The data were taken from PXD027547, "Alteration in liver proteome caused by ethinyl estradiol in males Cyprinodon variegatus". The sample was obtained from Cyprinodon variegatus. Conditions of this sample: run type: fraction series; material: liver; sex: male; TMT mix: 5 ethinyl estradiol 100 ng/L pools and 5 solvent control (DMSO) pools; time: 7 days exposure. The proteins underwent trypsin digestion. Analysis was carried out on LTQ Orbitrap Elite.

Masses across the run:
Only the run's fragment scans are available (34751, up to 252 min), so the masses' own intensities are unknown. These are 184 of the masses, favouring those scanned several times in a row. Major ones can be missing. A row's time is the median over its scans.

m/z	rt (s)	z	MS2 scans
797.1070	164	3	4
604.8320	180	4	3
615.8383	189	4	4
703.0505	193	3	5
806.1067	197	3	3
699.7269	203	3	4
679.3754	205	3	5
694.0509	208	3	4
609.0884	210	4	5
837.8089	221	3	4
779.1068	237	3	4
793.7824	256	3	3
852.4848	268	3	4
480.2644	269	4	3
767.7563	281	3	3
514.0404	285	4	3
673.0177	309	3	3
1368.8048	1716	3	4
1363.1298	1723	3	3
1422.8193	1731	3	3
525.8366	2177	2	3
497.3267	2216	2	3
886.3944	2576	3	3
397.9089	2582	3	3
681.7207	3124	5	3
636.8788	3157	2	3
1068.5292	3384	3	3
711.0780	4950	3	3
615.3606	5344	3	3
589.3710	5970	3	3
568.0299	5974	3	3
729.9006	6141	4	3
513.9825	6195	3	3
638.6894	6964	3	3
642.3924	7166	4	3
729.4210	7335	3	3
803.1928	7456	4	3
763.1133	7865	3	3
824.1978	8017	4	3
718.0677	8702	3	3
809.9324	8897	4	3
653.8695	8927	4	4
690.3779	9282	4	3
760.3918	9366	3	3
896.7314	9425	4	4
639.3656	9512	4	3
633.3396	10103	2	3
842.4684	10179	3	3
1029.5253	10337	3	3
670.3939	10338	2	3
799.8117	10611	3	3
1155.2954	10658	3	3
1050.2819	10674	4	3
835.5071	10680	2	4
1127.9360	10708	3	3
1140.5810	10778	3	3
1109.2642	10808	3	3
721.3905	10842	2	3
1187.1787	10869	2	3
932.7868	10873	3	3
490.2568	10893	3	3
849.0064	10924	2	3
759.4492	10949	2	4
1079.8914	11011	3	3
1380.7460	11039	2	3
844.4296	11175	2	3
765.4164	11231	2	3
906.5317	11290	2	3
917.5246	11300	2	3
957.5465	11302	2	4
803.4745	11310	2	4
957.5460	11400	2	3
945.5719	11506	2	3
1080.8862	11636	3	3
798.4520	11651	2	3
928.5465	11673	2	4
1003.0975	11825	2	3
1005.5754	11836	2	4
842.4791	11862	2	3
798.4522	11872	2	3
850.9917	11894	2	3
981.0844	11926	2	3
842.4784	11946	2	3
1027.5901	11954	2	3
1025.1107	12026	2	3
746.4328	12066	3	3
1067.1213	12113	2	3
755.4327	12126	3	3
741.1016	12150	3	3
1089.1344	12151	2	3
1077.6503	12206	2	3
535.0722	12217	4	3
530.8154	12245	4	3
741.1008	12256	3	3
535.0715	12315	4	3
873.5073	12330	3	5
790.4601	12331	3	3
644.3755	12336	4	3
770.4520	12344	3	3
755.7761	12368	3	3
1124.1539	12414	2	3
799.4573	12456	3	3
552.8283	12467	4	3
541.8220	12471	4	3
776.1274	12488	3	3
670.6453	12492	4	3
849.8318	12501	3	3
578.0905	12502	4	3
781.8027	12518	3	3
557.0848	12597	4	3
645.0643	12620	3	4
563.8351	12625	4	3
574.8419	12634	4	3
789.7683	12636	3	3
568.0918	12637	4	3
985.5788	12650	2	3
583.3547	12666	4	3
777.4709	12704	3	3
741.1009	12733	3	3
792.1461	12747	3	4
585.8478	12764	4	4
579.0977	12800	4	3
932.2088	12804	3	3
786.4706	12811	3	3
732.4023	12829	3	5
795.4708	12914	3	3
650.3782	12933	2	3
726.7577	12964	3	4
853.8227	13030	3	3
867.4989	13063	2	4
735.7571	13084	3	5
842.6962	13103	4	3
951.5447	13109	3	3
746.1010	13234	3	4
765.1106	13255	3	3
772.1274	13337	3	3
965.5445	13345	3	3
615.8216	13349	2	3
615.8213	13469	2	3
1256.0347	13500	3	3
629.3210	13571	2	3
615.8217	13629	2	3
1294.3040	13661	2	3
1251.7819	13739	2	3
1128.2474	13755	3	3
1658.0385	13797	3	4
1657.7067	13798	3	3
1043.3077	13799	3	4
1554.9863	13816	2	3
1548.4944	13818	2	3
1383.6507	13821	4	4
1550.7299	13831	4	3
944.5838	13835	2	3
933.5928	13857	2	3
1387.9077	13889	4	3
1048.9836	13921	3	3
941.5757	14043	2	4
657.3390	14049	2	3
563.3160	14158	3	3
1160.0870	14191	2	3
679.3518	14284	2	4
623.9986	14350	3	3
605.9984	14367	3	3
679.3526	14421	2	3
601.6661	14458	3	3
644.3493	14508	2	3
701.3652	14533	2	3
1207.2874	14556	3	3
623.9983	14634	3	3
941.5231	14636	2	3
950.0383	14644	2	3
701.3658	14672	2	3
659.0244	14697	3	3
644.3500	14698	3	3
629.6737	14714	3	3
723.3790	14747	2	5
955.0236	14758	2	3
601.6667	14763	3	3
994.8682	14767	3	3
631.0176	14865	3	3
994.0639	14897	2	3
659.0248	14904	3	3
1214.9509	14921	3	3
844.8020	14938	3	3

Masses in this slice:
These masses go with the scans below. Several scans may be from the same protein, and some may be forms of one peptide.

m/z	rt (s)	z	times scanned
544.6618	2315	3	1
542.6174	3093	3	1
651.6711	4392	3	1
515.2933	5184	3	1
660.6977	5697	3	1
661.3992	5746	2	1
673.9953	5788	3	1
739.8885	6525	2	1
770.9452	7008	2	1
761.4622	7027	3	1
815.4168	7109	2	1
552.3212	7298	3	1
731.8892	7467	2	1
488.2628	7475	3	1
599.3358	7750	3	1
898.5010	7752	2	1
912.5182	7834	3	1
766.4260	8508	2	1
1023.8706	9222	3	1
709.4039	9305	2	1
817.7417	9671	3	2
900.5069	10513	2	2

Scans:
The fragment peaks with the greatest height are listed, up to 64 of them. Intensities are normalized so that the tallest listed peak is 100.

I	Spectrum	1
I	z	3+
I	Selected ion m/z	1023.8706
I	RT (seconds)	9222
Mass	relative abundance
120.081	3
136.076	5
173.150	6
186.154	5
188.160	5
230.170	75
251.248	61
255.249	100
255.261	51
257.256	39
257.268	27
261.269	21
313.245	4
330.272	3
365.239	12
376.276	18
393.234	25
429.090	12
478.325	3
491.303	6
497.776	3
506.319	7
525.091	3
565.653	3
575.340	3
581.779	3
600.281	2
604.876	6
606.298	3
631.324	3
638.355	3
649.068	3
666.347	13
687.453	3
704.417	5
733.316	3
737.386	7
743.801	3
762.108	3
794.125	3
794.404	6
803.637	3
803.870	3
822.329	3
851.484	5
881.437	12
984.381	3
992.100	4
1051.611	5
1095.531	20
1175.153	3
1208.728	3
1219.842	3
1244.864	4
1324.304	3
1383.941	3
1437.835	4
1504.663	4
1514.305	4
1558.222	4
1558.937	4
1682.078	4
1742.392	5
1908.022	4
Peak labels: y1 = 376.276, y2 = 491.303, y4 = 704.417, y5 = 851.484, y6 = 1208.728, y6²⁺ = 604.876, b1 = 393.234, b2 = 506.319, b3 = 666.347, b4 = 737.386, b5 = 794.404, b6 = 881.437, b8 = 1095.531, a1 = 365.239, a2 = 478.325, a3 = 638.355, imm F = 120.081, imm Y = 136.076, whole tag = 230.170
ID: (tmt)-YLC(cam)AGSVDFYNNLDK(tmt)FNVDK(tmt)
Match confidence: very strong, 99%
Protein: Glycogen [starch] synthase (A0A3Q2EEA0)

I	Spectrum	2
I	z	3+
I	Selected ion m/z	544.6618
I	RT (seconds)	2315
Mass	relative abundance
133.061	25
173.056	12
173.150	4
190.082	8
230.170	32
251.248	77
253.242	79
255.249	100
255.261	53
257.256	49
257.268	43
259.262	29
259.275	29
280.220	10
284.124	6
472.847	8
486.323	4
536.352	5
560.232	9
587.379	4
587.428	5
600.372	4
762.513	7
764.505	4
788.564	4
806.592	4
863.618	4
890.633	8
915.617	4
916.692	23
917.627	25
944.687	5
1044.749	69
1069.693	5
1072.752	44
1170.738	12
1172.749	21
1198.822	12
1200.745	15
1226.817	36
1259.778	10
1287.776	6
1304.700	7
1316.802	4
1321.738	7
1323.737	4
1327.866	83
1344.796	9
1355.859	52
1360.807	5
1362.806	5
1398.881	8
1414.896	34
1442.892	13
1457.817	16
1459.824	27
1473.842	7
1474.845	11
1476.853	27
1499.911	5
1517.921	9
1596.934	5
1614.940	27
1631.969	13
Peak labels: y1 = 133.061, y2 = 190.082, y6 = 560.232, b1 = 587.428, b2 = 944.687, b2²⁺ = 472.847, b3 = 1072.752, b5 = 1226.817, b6 = 1355.859, b7 = 1442.892, b8 = 1499.911, y2-NH3 = 173.056, a2 = 916.692, a3 = 1044.749, a5 = 1198.822, a6 = 1327.866, a7 = 1414.896, p = 1631.969, internal PGE = 284.124, whole tag = 230.170
ID: (tmt)-K(tmt)K(tmt)QPGESGN
Match confidence: very strong, 99%
Protein: Glycogen [starch] synthase (A0A3Q2EEA0)

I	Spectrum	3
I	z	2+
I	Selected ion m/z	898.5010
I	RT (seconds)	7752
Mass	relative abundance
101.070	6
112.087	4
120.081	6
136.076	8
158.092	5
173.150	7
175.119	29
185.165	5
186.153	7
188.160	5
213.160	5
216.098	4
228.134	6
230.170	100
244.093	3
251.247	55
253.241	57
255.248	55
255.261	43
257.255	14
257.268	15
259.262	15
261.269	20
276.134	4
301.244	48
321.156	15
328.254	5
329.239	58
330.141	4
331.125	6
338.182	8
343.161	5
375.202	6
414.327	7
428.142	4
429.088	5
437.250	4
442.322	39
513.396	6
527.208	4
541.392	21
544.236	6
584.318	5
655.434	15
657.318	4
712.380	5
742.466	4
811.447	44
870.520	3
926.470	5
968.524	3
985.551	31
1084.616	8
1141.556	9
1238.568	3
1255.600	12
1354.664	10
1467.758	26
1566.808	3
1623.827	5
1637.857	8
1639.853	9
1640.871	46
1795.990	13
Peak labels: y1 = 175.119, y2 = 338.182, y3 = 437.250, y4 = 584.318, y5 = 712.380, y6 = 811.447, y7 = 926.470, y9 = 1141.556, y10 = 1255.600, y11 = 1354.664, y12 = 1467.758, b1 = 329.239, b2 = 442.322, b3 = 541.392, b4 = 655.434, b5 = 742.466, b6 = 870.520, b7 = 985.551, b8 = 1084.616, y1-NH3 = 158.092, y2-NH3 = 321.156, y10-NH3 = 1238.568, b7-NH3 = 968.524, a1 = 301.244, a2 = 414.327, a3 = 513.396, p = 1795.990, internal LV-CO = 185.165, internal LV = 213.160, internal SQ = 216.098, internal VQ = 228.134, internal QD = 244.093, internal QF = 276.134, internal NSQ = 330.141, internal SQD = 331.125, internal QDV = 343.161, internal VQF = 375.202, imm Q = 101.070, imm R-NH3 = 112.087, imm F = 120.081, imm Y = 136.076, whole tag = 230.170
ID: (tmt)-VLVNSQDVQFVYR
Match confidence: moderate, 75%
Could also be: another sequence or form, very weak, 25%

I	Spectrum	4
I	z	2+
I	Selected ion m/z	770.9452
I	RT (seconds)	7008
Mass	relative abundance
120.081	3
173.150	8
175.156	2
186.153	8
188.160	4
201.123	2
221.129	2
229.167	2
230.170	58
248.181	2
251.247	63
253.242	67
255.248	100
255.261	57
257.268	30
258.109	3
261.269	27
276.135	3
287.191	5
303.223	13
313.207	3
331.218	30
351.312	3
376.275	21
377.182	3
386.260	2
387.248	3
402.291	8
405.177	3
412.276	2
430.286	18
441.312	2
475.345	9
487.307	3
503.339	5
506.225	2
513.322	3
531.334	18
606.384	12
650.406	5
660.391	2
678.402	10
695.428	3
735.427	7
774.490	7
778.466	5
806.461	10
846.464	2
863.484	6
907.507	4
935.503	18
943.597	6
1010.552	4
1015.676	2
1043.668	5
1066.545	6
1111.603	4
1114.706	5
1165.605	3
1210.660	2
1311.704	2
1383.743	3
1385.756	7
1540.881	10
Peak labels: y1 = 376.275, y2 = 475.345, y3 = 606.384, y4 = 735.427, y5 = 863.484, y6 = 1010.552, y7 = 1111.603, y8 = 1210.660, b1 = 331.218, b2 = 430.286, b3 = 531.334, b4 = 678.402, b5 = 806.461, b6 = 935.503, b7 = 1066.545, b8 = 1165.605, y5-NH3 = 846.464, b2-H2O = 412.276, b3-H2O = 513.322, b4-H2O = 660.391, a1 = 303.223, a2 = 402.291, a3 = 503.339, a4 = 650.406, a5 = 778.466, a6 = 907.507, p = 1540.881, internal TFQ = 377.182, internal FQE = 405.177, internal TFQE = 506.225, imm F = 120.081, whole tag = 230.170
ID: (tmt)-TVTFQEMVK(tmt)
Match confidence: very strong, 99%
Protein: Solute carrier organic anion transporter family member (A0A3Q2DKZ7)

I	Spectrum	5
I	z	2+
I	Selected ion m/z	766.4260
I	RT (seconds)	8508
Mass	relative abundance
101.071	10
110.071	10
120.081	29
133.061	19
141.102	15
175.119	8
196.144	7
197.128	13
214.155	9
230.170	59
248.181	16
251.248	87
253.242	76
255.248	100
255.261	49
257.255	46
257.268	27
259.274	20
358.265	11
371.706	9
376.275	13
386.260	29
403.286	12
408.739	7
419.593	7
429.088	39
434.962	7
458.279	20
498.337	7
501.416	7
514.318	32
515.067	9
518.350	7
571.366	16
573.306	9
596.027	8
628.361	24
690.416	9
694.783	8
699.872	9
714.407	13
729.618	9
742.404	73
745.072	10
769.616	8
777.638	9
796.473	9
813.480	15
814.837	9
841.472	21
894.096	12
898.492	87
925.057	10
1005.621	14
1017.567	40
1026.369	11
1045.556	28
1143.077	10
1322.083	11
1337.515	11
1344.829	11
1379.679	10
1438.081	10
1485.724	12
Peak labels: y1 = 133.061, b2 = 386.260, b3 = 514.318, b4 = 628.361, b5 = 742.404, b6 = 841.472, b7 = 898.492, b8 = 1045.556, a2 = 358.265, a5 = 714.407, a6 = 813.480, a8 = 1017.567, imm Q = 101.071, imm F = 120.081, whole tag = 230.170
ID: (tmt)-GVQNNVGFIQLN
Match confidence: very strong, 99%
Protein: Enoyl-CoA hydratase, mitochondrial (A0A3Q2FGB0)

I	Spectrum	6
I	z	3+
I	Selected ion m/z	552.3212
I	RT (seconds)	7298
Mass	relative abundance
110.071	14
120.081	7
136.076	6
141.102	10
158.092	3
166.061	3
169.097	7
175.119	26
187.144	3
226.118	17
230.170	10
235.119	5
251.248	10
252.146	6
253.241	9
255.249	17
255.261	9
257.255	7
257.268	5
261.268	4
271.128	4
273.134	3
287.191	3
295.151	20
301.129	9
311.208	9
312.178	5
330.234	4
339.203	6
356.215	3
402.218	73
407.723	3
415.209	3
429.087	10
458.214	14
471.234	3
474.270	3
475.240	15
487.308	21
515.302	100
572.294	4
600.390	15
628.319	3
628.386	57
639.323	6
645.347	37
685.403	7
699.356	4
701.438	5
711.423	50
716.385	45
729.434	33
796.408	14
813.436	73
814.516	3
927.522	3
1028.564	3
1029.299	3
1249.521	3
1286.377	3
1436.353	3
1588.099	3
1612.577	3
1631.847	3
Peak labels: y1 = 175.119, y2 = 312.178, y3 = 475.240, y5 = 645.347, y6 = 716.385, y7 = 813.436, b1 = 287.191, b2 = 402.218, b3 = 515.302, b4 = 628.386, b5 = 729.434, y1-NH3 = 158.092, y2-NH3 = 295.151, y3-NH3 = 458.214, y5-NH3 = 628.319, y6-NH3 = 699.356, y7-NH3 = 796.408, b5-H2O = 711.423, a3 = 487.308, a4 = 600.390, a5 = 701.438, internal PA-CO = 141.102, internal PA = 169.097, internal PAG = 226.118, internal YH-CO = 273.134, internal YH = 301.129, internal LPAG = 339.203, internal GIYH = 471.234, internal PAGIYH = 639.323, imm H = 110.071, imm Y = 136.076, whole tag = 230.170
ID: (tmt)-GDLITLPAGIYHR
Match confidence: very strong, 99%
Protein: Acireductone dioxygenase (ADI1, A0A3Q2DVN2)

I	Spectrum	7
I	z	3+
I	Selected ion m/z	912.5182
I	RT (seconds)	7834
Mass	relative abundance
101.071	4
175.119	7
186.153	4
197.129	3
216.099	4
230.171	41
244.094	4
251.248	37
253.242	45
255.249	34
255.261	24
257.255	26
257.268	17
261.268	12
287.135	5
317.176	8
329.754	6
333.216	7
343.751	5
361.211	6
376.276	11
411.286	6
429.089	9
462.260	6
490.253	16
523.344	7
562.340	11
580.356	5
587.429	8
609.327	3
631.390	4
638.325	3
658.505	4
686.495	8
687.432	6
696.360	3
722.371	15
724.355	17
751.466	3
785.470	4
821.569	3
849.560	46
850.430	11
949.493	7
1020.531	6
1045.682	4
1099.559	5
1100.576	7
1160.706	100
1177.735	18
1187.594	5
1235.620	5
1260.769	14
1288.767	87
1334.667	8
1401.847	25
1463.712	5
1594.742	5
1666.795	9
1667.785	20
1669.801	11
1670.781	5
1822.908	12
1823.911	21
Peak labels: y1 = 376.276, y3 = 562.340, y4 = 722.371, y5 = 850.430, y6 = 949.493, y7 = 1020.531, y9 = 1235.620, b1 = 587.429, b2 = 686.495, b2²⁺ = 343.751, b3 = 849.560, b5 = 1045.682, b5²⁺ = 523.344, b6 = 1160.706, b7 = 1288.767, b8 = 1401.847, b10-H2O²⁺ = 785.470, a2 = 658.505, a3 = 821.569, a7 = 1260.769, internal PV = 197.129, internal SQ = 216.099, internal DQ = 244.094, internal SQA = 287.135, imm Q = 101.071, whole tag = 230.171
ID: (tmt)-K(tmt)VYPVDQLVSQAVQC(cam)GEK(tmt)
Match confidence: very strong, 99%
Protein: Enoyl-CoA hydratase, mitochondrial (A0A3Q2FGB0)

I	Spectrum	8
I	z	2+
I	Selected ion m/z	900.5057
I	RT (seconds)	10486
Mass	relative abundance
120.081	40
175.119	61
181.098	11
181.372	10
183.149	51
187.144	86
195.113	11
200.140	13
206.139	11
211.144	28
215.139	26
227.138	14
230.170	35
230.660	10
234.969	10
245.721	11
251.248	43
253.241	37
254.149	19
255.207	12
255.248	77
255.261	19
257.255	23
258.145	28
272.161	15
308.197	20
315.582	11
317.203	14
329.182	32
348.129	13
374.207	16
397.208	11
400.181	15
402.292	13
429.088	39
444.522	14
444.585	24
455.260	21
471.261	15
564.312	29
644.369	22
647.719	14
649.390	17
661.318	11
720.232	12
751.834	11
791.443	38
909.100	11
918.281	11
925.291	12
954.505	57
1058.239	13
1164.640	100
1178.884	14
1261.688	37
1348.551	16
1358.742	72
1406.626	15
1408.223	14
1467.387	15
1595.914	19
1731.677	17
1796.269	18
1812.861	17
Peak labels: y1 = 175.119, y6 = 644.369, y7 = 791.443, y8 = 954.505, y10 = 1164.640, y11 = 1261.688, y12 = 1358.742, b2 = 215.139, b3 = 272.161, b4 = 329.182, b3-H2O = 254.149, a2 = 187.144, internal IPP = 308.197, internal PIY = 374.207, internal PPIY = 471.261, imm F = 120.081
ID: TLGGIPPPIYFGALIDR
Match confidence: very strong, 99%
Protein: Solute carrier organic anion transporter family member (A0A3Q2DKZ7)

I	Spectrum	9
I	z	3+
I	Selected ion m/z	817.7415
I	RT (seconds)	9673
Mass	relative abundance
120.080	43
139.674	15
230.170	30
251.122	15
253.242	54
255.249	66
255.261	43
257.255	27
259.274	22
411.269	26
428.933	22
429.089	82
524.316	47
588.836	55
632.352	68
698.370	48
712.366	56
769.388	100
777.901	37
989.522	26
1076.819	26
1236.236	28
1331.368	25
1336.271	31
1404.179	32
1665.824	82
Peak labels: b3²⁺ = 411.269, b5²⁺ = 524.316, b6²⁺ = 588.836, b7²⁺ = 632.352, b8²⁺ = 712.366, b9²⁺ = 769.388, b10 = 1665.824, imm F = 120.080, whole tag = 230.170
ID: (tmt)-FK(tmt)SPEESC(cam)NQLTQFMF
Match confidence: strong, 90%
Protein: Glycogen [starch] synthase (A0A3Q2EEA0)

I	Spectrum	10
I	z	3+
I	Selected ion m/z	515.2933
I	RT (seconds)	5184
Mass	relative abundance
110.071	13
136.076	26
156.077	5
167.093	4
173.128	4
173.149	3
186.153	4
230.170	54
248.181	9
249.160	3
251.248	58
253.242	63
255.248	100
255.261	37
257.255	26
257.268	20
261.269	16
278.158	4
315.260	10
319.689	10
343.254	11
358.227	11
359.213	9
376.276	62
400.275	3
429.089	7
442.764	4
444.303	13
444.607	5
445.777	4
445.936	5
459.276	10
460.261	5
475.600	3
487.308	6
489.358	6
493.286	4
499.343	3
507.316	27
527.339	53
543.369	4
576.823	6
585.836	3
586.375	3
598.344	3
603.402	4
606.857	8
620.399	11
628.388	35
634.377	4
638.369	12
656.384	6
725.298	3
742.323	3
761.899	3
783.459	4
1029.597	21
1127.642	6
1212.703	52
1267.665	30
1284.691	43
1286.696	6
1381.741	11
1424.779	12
Peak labels: none
ID: unknown

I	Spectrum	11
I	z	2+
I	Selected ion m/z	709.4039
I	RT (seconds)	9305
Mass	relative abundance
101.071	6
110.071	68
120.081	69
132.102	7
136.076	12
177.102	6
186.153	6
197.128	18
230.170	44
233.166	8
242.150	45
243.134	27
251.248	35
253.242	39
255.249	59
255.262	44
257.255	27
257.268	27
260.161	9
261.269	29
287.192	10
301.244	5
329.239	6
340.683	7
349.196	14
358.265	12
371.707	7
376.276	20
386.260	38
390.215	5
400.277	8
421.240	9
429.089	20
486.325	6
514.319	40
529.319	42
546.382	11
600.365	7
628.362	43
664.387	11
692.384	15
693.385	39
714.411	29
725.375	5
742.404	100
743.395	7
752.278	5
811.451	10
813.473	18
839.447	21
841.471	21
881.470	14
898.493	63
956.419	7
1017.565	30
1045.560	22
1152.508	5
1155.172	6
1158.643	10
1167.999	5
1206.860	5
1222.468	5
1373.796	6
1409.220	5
Against scan 5, the neutral mass is about 114.04 Da lighter. Recurring here: scan 5's b2, b3, b4, b5, b6, b7 and b8.
Peak labels: y1 = 132.102, y2 = 260.161, b1 = 287.192, b2 = 386.260, b3 = 514.319, b4 = 628.362, b5 = 742.404, b6 = 841.471, b7 = 898.493, b8 = 1045.560, b9 = 1158.643, y2-H2O = 242.150, y2-NH3 = 243.134, b5-NH3 = 725.375, b7-NH3 = 881.470, a2 = 358.265, a3 = 486.325, a4 = 600.365, a5 = 714.411, a6 = 813.473, a8 = 1017.565, imm Q = 101.071, imm F = 120.081, whole tag = 230.170
ID: (tmt)-GVQNNVGFIQL
Match confidence: very strong, 99%
Protein: Enoyl-CoA hydratase, mitochondrial (A0A3Q2FGB0)

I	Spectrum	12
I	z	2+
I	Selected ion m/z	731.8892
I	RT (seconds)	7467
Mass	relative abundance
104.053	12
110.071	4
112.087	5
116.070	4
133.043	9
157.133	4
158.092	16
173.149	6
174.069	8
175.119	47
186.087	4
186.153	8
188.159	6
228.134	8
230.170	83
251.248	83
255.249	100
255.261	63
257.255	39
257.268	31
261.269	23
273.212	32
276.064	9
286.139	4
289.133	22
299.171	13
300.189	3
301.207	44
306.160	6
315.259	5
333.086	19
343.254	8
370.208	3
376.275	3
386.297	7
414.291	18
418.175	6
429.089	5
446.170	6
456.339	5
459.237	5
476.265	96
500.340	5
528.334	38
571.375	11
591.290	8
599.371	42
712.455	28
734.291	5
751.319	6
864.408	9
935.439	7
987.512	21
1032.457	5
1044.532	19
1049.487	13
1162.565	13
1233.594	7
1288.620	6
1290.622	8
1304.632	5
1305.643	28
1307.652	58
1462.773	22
Peak labels: y1 = 175.119, y2 = 306.160, y4 = 476.265, y5 = 591.290, y6 = 751.319, y7 = 864.408, y8 = 935.439, y9 = 1049.487, y10 = 1162.565, b1 = 301.207, b2 = 414.291, b3 = 528.334, b4 = 599.371, b5 = 712.455, b7 = 987.512, b8 = 1044.532, y1-NH3 = 158.092, y2-NH3 = 289.133, y4-NH3 = 459.237, y6-NH3 = 734.291, y9-NH3 = 1032.457, a1 = 273.212, a2 = 386.297, a3 = 500.340, a4 = 571.375, p = 1462.773, internal NA = 186.087, internal LN = 228.134, internal C(cam)D = 276.064, internal DGL = 286.139, internal LNA = 299.171, internal C(cam)DG = 333.086, internal LC(cam)DG = 446.170, imm M = 104.053, imm R-NH3 = 112.087, imm C(cam) = 133.043, whole tag = 230.170
ID: (tmt)-ALNALC(cam)DGLMR
Match confidence: very strong, 99%
Protein: Enoyl-CoA hydratase, mitochondrial (A0A3Q2FGB0)

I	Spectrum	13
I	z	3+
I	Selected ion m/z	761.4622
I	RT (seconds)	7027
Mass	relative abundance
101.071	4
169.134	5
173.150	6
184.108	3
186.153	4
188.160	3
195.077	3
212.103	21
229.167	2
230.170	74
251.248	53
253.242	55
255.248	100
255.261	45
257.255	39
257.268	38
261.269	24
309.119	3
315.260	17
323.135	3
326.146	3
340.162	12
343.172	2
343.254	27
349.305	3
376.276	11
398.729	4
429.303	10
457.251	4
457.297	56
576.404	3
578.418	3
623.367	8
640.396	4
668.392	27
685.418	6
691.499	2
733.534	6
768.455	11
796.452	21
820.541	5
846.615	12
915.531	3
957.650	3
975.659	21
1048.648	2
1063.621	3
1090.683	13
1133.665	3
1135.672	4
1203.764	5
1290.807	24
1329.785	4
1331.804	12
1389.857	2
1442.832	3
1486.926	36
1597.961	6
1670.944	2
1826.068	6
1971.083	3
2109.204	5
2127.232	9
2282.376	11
Peak labels: y1 = 376.276, y2 = 733.534, y3 = 846.615, y4 = 975.659, y5 = 1090.683, y6 = 1203.764, y7 = 1290.807, y8 = 1389.857, y9 = 1486.926, y12 = 1826.068, b1 = 343.254, b2 = 457.297, b4 = 668.392, b5 = 796.452, y4-H2O = 957.650, y10-NH3 = 1597.961, a1 = 315.260, a2 = 429.303, a4 = 640.396, a5 = 768.455, p = 2282.376, internal NPN = 326.146, internal PNQ = 340.162, imm Q = 101.071, whole tag = 230.170
ID: (tmt)-LNPNQPVSLDELK(tmt)K(tmt)
Match confidence: very strong, 99%
Protein: Acireductone dioxygenase (ADI1, A0A3Q2DVN2)

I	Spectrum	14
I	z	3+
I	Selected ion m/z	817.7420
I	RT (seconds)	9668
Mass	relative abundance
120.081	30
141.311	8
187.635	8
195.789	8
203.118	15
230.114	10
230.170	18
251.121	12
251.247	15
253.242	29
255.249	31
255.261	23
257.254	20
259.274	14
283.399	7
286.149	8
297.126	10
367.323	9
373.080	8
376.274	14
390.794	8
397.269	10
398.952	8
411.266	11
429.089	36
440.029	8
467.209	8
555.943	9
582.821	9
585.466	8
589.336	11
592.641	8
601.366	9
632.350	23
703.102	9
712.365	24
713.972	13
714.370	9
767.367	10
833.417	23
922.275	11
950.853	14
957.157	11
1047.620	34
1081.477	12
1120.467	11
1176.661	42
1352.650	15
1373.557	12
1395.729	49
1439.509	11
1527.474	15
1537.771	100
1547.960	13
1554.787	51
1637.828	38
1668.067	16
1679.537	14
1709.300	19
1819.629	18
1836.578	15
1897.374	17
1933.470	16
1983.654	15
Same precursor as scan 9 and at about the same time. The peaks in common include that scan's b3²⁺, b7²⁺ and b8²⁺.
Peak labels: y2 = 297.126, b3²⁺ = 411.266, b5 = 1047.620, b6 = 1176.661, b7²⁺ = 632.350, b8²⁺ = 712.365, b9 = 1537.771, b10²⁺ = 833.417, imm F = 120.081, whole tag = 230.170
ID: (tmt)-FK(tmt)SPEESC(cam)NQLTQFMF
Match confidence: very strong, 99%
Protein: Glycogen [starch] synthase (A0A3Q2EEA0)

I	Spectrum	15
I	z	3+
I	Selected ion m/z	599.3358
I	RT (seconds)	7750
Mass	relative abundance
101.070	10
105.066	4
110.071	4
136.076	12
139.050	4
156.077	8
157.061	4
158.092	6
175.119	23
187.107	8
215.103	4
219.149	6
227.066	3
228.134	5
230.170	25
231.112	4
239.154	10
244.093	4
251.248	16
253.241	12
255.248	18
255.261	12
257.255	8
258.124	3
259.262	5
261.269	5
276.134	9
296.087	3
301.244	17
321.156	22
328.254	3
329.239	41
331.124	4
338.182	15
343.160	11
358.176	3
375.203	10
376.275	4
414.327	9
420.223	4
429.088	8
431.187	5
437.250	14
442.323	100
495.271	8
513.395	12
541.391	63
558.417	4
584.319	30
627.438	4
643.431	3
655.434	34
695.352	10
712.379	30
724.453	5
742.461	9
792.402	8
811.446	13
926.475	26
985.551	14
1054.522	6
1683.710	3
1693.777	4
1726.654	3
Peak labels: y1 = 175.119, y2 = 338.182, y3 = 437.250, y4 = 584.319, y5 = 712.379, y6 = 811.446, y7 = 926.475, b1 = 329.239, b2 = 442.323, b3 = 541.391, b4 = 655.434, b5 = 742.461, b7 = 985.551, y1-NH3 = 158.092, y2-NH3 = 321.156, y3-NH3 = 420.223, y5-NH3 = 695.352, b5-H2O = 724.453, a1 = 301.244, a2 = 414.327, a3 = 513.395, a4 = 627.438, internal DV-CO = 187.107, internal DV = 215.103, internal VQ = 228.134, internal QD = 244.093, internal QF = 276.134, internal SQD = 331.124, internal QDV = 343.160, internal VQF = 375.203, imm Q = 101.070, imm Y = 136.076, whole tag = 230.170
ID: (tmt)-VLVNSQDVQFVYR
Match confidence: moderate, 75%
Could also be: another sequence or form, very weak, 25%

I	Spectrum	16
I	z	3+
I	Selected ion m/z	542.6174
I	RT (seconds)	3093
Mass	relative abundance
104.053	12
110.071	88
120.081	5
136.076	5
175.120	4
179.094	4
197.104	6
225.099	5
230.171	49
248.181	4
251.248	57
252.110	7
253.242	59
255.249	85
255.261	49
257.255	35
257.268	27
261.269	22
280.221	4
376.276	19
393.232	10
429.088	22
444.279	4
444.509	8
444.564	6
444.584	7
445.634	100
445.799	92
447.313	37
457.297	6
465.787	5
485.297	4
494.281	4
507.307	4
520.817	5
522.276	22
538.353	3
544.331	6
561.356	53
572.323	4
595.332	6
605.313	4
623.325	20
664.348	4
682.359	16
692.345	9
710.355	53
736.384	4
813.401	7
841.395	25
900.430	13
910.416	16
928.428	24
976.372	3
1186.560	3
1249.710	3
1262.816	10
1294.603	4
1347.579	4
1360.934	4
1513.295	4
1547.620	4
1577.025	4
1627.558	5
Peak labels: y1 = 376.276, y2 = 447.313, y3 = 561.356, b1 = 393.232, b2 = 522.276, b3 = 623.325, b4 = 710.355, b5 = 841.395, b6 = 928.428, y3-NH3 = 544.331, b3-H2O = 605.313, b4-H2O = 692.345, b6-H2O = 910.416, a2 = 494.281, a3 = 595.332, a4 = 682.359, a5 = 813.401, a6 = 900.430, imm M = 104.053, imm H = 110.071, imm Y = 136.076, whole tag = 230.171
ID: (tmt)-YETSMSHNAK(tmt)
Match confidence: very strong, 99%
Protein: Solute carrier organic anion transporter family member (A0A3Q2DKZ7)

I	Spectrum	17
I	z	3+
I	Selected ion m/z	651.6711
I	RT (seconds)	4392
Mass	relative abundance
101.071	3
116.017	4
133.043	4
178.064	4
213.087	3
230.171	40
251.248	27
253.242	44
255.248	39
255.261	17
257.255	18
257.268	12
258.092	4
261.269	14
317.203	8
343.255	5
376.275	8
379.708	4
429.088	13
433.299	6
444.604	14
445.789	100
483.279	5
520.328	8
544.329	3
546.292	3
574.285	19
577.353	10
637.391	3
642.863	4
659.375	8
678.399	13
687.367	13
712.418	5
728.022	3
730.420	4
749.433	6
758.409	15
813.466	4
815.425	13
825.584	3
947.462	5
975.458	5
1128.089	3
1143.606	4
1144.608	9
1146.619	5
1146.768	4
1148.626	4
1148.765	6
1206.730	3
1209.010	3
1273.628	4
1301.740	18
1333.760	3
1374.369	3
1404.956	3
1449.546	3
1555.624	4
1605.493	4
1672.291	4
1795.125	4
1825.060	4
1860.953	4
Peak labels: y1 = 376.275, y2 = 433.299, y3 = 520.328, y4 = 577.353, y5 = 678.399, y6 = 749.433, b1 = 317.203, b3 = 574.285, b4 = 687.367, b5 = 758.409, b6 = 815.425, b7 = 975.458, a3 = 546.292, a4 = 659.375, a7 = 947.462, imm Q = 101.071, imm C(cam) = 133.043, whole tag = 230.171
ID: (tmt)-SPC(cam)LAGC(cam)QTATGSGK(tmt)
Match confidence: very strong, 99%
Protein: Solute carrier organic anion transporter family member (A0A3Q2DKZ7)

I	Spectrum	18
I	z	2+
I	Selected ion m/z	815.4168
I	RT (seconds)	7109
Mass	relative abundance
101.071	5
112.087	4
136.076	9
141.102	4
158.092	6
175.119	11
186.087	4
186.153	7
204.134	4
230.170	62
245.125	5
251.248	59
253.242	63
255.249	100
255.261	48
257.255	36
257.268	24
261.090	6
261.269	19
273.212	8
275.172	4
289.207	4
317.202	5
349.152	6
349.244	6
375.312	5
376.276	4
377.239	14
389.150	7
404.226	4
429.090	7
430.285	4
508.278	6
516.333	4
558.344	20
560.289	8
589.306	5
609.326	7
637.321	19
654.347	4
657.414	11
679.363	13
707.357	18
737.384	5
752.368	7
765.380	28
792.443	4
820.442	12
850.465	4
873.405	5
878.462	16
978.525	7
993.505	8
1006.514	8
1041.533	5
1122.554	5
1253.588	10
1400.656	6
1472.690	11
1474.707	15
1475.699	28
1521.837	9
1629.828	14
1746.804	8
Peak labels: y1 = 175.119, y4 = 404.226, y6 = 589.306, y7 = 752.368, y9 = 993.505, y10 = 1122.554, y11 = 1253.588, b1 = 377.239, b2 = 508.278, b3 = 637.321, b4 = 765.380, b5 = 878.462, b6 = 1041.533, y1-NH3 = 158.092, y2-NH3 = 245.125, a1 = 349.244, a3 = 609.326, a4 = 737.384, a5 = 850.465, p = 1629.828, imm Q = 101.071, imm R-NH3 = 112.087, imm Y = 136.076, whole tag = 230.170
ID: (tmt)-FMEQIYGQAASR
Match confidence: very strong, 99%
Protein: Solute carrier organic anion transporter family member (A0A3Q2DKZ7)

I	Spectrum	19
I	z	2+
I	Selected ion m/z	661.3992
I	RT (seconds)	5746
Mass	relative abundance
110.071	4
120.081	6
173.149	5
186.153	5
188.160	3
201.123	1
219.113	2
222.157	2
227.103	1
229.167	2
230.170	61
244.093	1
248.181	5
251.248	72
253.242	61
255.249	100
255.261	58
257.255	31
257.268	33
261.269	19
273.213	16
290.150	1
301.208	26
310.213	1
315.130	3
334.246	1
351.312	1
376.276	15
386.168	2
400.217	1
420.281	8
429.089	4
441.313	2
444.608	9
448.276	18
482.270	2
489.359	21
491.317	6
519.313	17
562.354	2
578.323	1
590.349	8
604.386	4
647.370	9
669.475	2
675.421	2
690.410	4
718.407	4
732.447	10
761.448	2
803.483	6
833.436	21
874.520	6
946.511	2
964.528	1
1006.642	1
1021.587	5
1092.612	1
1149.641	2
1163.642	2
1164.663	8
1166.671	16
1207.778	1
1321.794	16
Peak labels: y1 = 376.276, y2 = 489.359, y3 = 604.386, y4 = 675.421, y5 = 732.447, y6 = 803.483, y7 = 874.520, y8 = 1021.587, b1 = 301.208, b2 = 448.276, b3 = 519.313, b4 = 590.349, b5 = 647.370, b6 = 718.407, b7 = 833.436, b8 = 946.511, a1 = 273.213, a2 = 420.281, a3 = 491.317, a4 = 562.354, a6 = 690.410, p = 1321.794, internal GAD = 244.093, internal FAA = 290.150, internal AGAD = 315.130, imm F = 120.081, whole tag = 230.170
ID: (tmt)-AFAAGADIK(tmt)
Match confidence: very strong, 99%
Protein: Enoyl-CoA hydratase, mitochondrial (A0A3Q2FGB0)

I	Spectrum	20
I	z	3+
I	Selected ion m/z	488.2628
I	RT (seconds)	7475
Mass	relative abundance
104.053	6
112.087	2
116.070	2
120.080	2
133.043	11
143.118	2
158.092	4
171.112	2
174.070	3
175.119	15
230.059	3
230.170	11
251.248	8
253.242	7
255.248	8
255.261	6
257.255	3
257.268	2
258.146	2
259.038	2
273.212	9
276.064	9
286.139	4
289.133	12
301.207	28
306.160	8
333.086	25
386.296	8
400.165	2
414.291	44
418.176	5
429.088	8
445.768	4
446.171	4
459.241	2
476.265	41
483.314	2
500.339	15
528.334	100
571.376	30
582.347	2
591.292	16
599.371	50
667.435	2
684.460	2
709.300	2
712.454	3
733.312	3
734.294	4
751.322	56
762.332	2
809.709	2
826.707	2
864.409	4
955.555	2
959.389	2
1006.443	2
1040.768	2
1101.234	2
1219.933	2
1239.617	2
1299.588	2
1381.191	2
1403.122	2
Same neutral mass as scan 12, at another charge and at about the same time. Recurring here: that scan's b4, b5, y1, y2, y4, y5, y6 and y7.
Peak labels: y1 = 175.119, y2 = 306.160, y4 = 476.265, y5 = 591.292, y6 = 751.322, y7 = 864.409, b1 = 301.207, b2 = 414.291, b3 = 528.334, b4 = 599.371, b5 = 712.454, y1-NH3 = 158.092, y2-NH3 = 289.133, y4-NH3 = 459.241, y6-H2O = 733.312, y6-NH3 = 734.294, b4-NH3 = 582.347, a1 = 273.212, a2 = 386.296, a3 = 500.339, a4 = 571.376, a5 = 684.460, internal GL-CO = 143.118, internal GL = 171.112, internal C(cam)D = 276.064, internal DGL = 286.139, internal C(cam)DG = 333.086, internal LC(cam)DG = 446.171, imm M = 104.053, imm R-NH3 = 112.087, imm C(cam) = 133.043, whole tag = 230.170
ID: (tmt)-ALNALC(cam)DGLMR
Match confidence: very strong, 99%
Protein: Enoyl-CoA hydratase, mitochondrial (A0A3Q2FGB0)

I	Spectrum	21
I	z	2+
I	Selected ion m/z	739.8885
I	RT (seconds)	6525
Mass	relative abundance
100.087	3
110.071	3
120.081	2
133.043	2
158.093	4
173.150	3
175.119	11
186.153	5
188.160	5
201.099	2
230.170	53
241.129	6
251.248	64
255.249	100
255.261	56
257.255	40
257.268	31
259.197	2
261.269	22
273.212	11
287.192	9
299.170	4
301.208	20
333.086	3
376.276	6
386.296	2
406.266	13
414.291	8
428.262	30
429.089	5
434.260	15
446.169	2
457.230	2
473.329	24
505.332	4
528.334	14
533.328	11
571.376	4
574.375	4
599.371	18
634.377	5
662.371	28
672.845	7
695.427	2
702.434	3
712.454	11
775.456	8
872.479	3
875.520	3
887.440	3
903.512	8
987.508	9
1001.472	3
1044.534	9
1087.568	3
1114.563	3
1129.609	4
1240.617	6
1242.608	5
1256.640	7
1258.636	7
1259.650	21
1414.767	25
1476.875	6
Compared with scan 20, this peptide measures about 16.00 Da heavier. Recurring here: that scan's b1, b2, b3, b4, b5 and y1.
Peak labels: y1 = 175.119, b1 = 301.208, b2 = 414.291, b3 = 528.334, b4 = 599.371, b5 = 712.454, b6 = 872.479, b7 = 987.508, b8 = 1044.534, y1-NH3 = 158.093, y4-CH4SO = 428.262, y8-CH4SO = 887.440, y10-CH4SO = 1114.563, b5-NH3 = 695.427, a1 = 273.212, a2 = 386.296, a4 = 571.376, imm C(cam) = 133.043, whole tag = 230.170
ID: (tmt)-ALNALC(cam)DGLM(ox)R
Match confidence: very strong, 99%
Protein: Enoyl-CoA hydratase, mitochondrial (A0A3Q2FGB0)
Probable co-eluting peptide: (tmt)-GFVEIQTPK(tmt) [z=2] - y1 = 376.276, b2 = 434.260, y2 = 473.329, b3 = 533.328, y3 = 574.375, b4 = 662.371, y4 = 702.434, b5 = 775.456, b6 = 903.512

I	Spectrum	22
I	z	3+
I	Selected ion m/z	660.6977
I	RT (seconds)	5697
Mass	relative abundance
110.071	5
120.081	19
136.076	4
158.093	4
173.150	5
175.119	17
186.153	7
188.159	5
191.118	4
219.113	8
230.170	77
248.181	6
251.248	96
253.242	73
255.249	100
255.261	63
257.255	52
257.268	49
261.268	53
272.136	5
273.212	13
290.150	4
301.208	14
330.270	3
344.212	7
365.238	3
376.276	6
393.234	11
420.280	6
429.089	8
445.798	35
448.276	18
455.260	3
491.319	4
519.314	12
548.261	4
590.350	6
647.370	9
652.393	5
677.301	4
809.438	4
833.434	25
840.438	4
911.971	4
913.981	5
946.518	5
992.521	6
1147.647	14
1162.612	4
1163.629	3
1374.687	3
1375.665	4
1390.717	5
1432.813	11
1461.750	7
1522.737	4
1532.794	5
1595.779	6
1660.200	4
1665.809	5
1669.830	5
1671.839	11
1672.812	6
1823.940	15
Compared with scan 19, this peptide measures about 658.29 Da heavier. Recurring here: that scan's b1, b2, b3, b4, b5, b7 and b8. Shifted by that mass: that scan's y2 to 1147.647 (y7 here), y5 to 1390.717 (y10 here), y6 to 1461.750 (y11 here), y7 to 1532.794 (y12 here).
Peak labels: y1 = 175.119, y4 = 548.261, y5 = 677.301, y7 = 1147.647, y10 = 1390.717, y11 = 1461.750, y12 = 1532.794, y13²⁺ = 840.438, b1 = 301.208, b2 = 448.276, b3 = 519.314, b4 = 590.350, b5 = 647.370, b7 = 833.434, b8 = 946.518, b9²⁺ = 652.393, b10 = 1432.813, y1-NH3 = 158.093, y2-NH3 = 272.136, a1 = 273.212, a2 = 420.280, a3 = 491.319, internal FAA = 290.150, imm F = 120.081, whole tag = 230.170
ID: (tmt)-AFAAGADIK(tmt)EMQNR
Match confidence: very strong, 99%
Protein: Enoyl-CoA hydratase, mitochondrial (A0A3Q2FGB0)

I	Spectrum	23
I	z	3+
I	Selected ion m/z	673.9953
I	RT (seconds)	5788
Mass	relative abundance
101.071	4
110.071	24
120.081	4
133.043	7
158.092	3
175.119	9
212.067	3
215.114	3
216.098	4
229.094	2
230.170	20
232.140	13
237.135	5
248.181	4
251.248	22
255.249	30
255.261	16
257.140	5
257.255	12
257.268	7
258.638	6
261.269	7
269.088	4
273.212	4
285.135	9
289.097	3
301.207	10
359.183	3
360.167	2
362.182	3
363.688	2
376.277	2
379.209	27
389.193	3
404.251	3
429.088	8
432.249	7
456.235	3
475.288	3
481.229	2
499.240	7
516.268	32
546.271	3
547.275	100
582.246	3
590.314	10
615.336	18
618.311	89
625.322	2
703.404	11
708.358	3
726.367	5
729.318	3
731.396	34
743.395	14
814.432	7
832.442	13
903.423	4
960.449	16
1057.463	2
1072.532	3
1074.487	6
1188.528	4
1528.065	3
Peak labels: y1 = 175.119, y2 = 232.140, y3 = 379.209, y4 = 516.268, y4²⁺ = 258.638, y5 = 615.336, y6 = 743.395, y7 = 903.423, y8 = 960.449, y9 = 1074.487, y10 = 1188.528, b1 = 301.207, b2 = 432.249, b3 = 547.275, b4 = 618.311, b5 = 731.396, b6 = 832.442, y1-NH3 = 158.092, y2-NH3 = 215.114, y3-NH3 = 362.182, y4-NH3 = 499.240, y6-NH3 = 726.367, y6-NH3²⁺ = 363.688, y9-NH3 = 1057.463, b6-H2O = 814.432, a1 = 273.212, a2 = 404.251, a4 = 590.314, a5 = 703.404, internal TN = 216.098, internal NN = 229.094, internal VH = 237.135, internal HF-CO = 257.140, internal HF = 285.135, internal C(cam)Q = 289.097, imm Q = 101.071, imm H = 110.071, imm F = 120.081, imm C(cam) = 133.043, whole tag = 230.170
ID: (tmt)-AMDALTNNGC(cam)QVHFGR
Match confidence: very strong, 99%
Protein: Glycogen [starch] synthase (A0A3Q2EEA0)

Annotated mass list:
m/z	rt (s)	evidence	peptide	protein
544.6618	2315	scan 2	(tmt)-K(tmt)K(tmt)QPGESGN	Glycogen [starch] synthase (A0A3Q2EEA0)
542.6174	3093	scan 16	(tmt)-YETSMSHNAK(tmt)	Solute carrier organic anion transporter family member (A0A3Q2DKZ7)
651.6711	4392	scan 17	(tmt)-SPC(cam)LAGC(cam)QTATGSGK(tmt)	Solute carrier organic anion transporter family member (A0A3Q2DKZ7)
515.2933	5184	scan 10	unlabelled	-
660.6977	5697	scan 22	(tmt)-AFAAGADIK(tmt)EMQNR	Enoyl-CoA hydratase, mitochondrial (A0A3Q2FGB0)
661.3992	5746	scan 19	(tmt)-AFAAGADIK(tmt)	Enoyl-CoA hydratase, mitochondrial (A0A3Q2FGB0)
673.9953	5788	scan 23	(tmt)-AMDALTNNGC(cam)QVHFGR	Glycogen [starch] synthase (A0A3Q2EEA0)
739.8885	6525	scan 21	(tmt)-ALNALC(cam)DGLM(ox)R	Enoyl-CoA hydratase, mitochondrial (A0A3Q2FGB0)
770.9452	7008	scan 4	(tmt)-TVTFQEMVK(tmt)	Solute carrier organic anion transporter family member (A0A3Q2DKZ7)
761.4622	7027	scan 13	(tmt)-LNPNQPVSLDELK(tmt)K(tmt)	ADI1
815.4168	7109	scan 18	(tmt)-FMEQIYGQAASR	Solute carrier organic anion transporter family member (A0A3Q2DKZ7)
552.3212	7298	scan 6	(tmt)-GDLITLPAGIYHR	ADI1
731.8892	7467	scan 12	(tmt)-ALNALC(cam)DGLMR	Enoyl-CoA hydratase, mitochondrial (A0A3Q2FGB0)
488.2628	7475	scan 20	(tmt)-ALNALC(cam)DGLMR	Enoyl-CoA hydratase, mitochondrial (A0A3Q2FGB0)
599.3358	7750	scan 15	(tmt)-VLVNSQDVQFVYR (uncertain)	-
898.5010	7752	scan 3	(tmt)-VLVNSQDVQFVYR (uncertain)	-
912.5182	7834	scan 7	(tmt)-K(tmt)VYPVDQLVSQAVQC(cam)GEK(tmt)	Enoyl-CoA hydratase, mitochondrial (A0A3Q2FGB0)
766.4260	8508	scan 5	(tmt)-GVQNNVGFIQLN	Enoyl-CoA hydratase, mitochondrial (A0A3Q2FGB0)
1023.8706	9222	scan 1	(tmt)-YLC(cam)AGSVDFYNNLDK(tmt)FNVDK(tmt)	Glycogen [starch] synthase (A0A3Q2EEA0)
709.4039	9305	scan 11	(tmt)-GVQNNVGFIQL	Enoyl-CoA hydratase, mitochondrial (A0A3Q2FGB0)
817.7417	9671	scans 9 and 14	(tmt)-FK(tmt)SPEESC(cam)NQLTQFMF	Glycogen [starch] synthase (A0A3Q2EEA0)
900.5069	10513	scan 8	TLGGIPPPIYFGALIDR	Solute carrier organic anion transporter family member (A0A3Q2DKZ7)

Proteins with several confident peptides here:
- Scans 1, 2, 9, 14 and 23: 4 peptides of Glycogen [starch] synthase (A0A3Q2EEA0). These scans cover residues 92-107, 214-233, 519-534 and 641-649 of its 649 residues.
- Scans 4, 8, 16, 17 and 18: 5 peptides of Solute carrier organic anion transporter family member (A0A3Q2DKZ7). These scans cover residues 112-121, 311-319, 358-369, 479-493 and 577-593 of its 688 residues.
- Scans 5, 7, 11, 12, 19, 20, 21 and 22: 6 peptides of Enoyl-CoA hydratase, mitochondrial (A0A3Q2FGB0). These scans cover residues 43-54, 58-68, 94-107 and 212-229 of its 291 residues.
- Scans 6 and 13: 2 peptides of Acireductone dioxygenase (ADI1, A0A3Q2DVN2). These scans cover residues 21-34 and 123-135 of its 179 residues.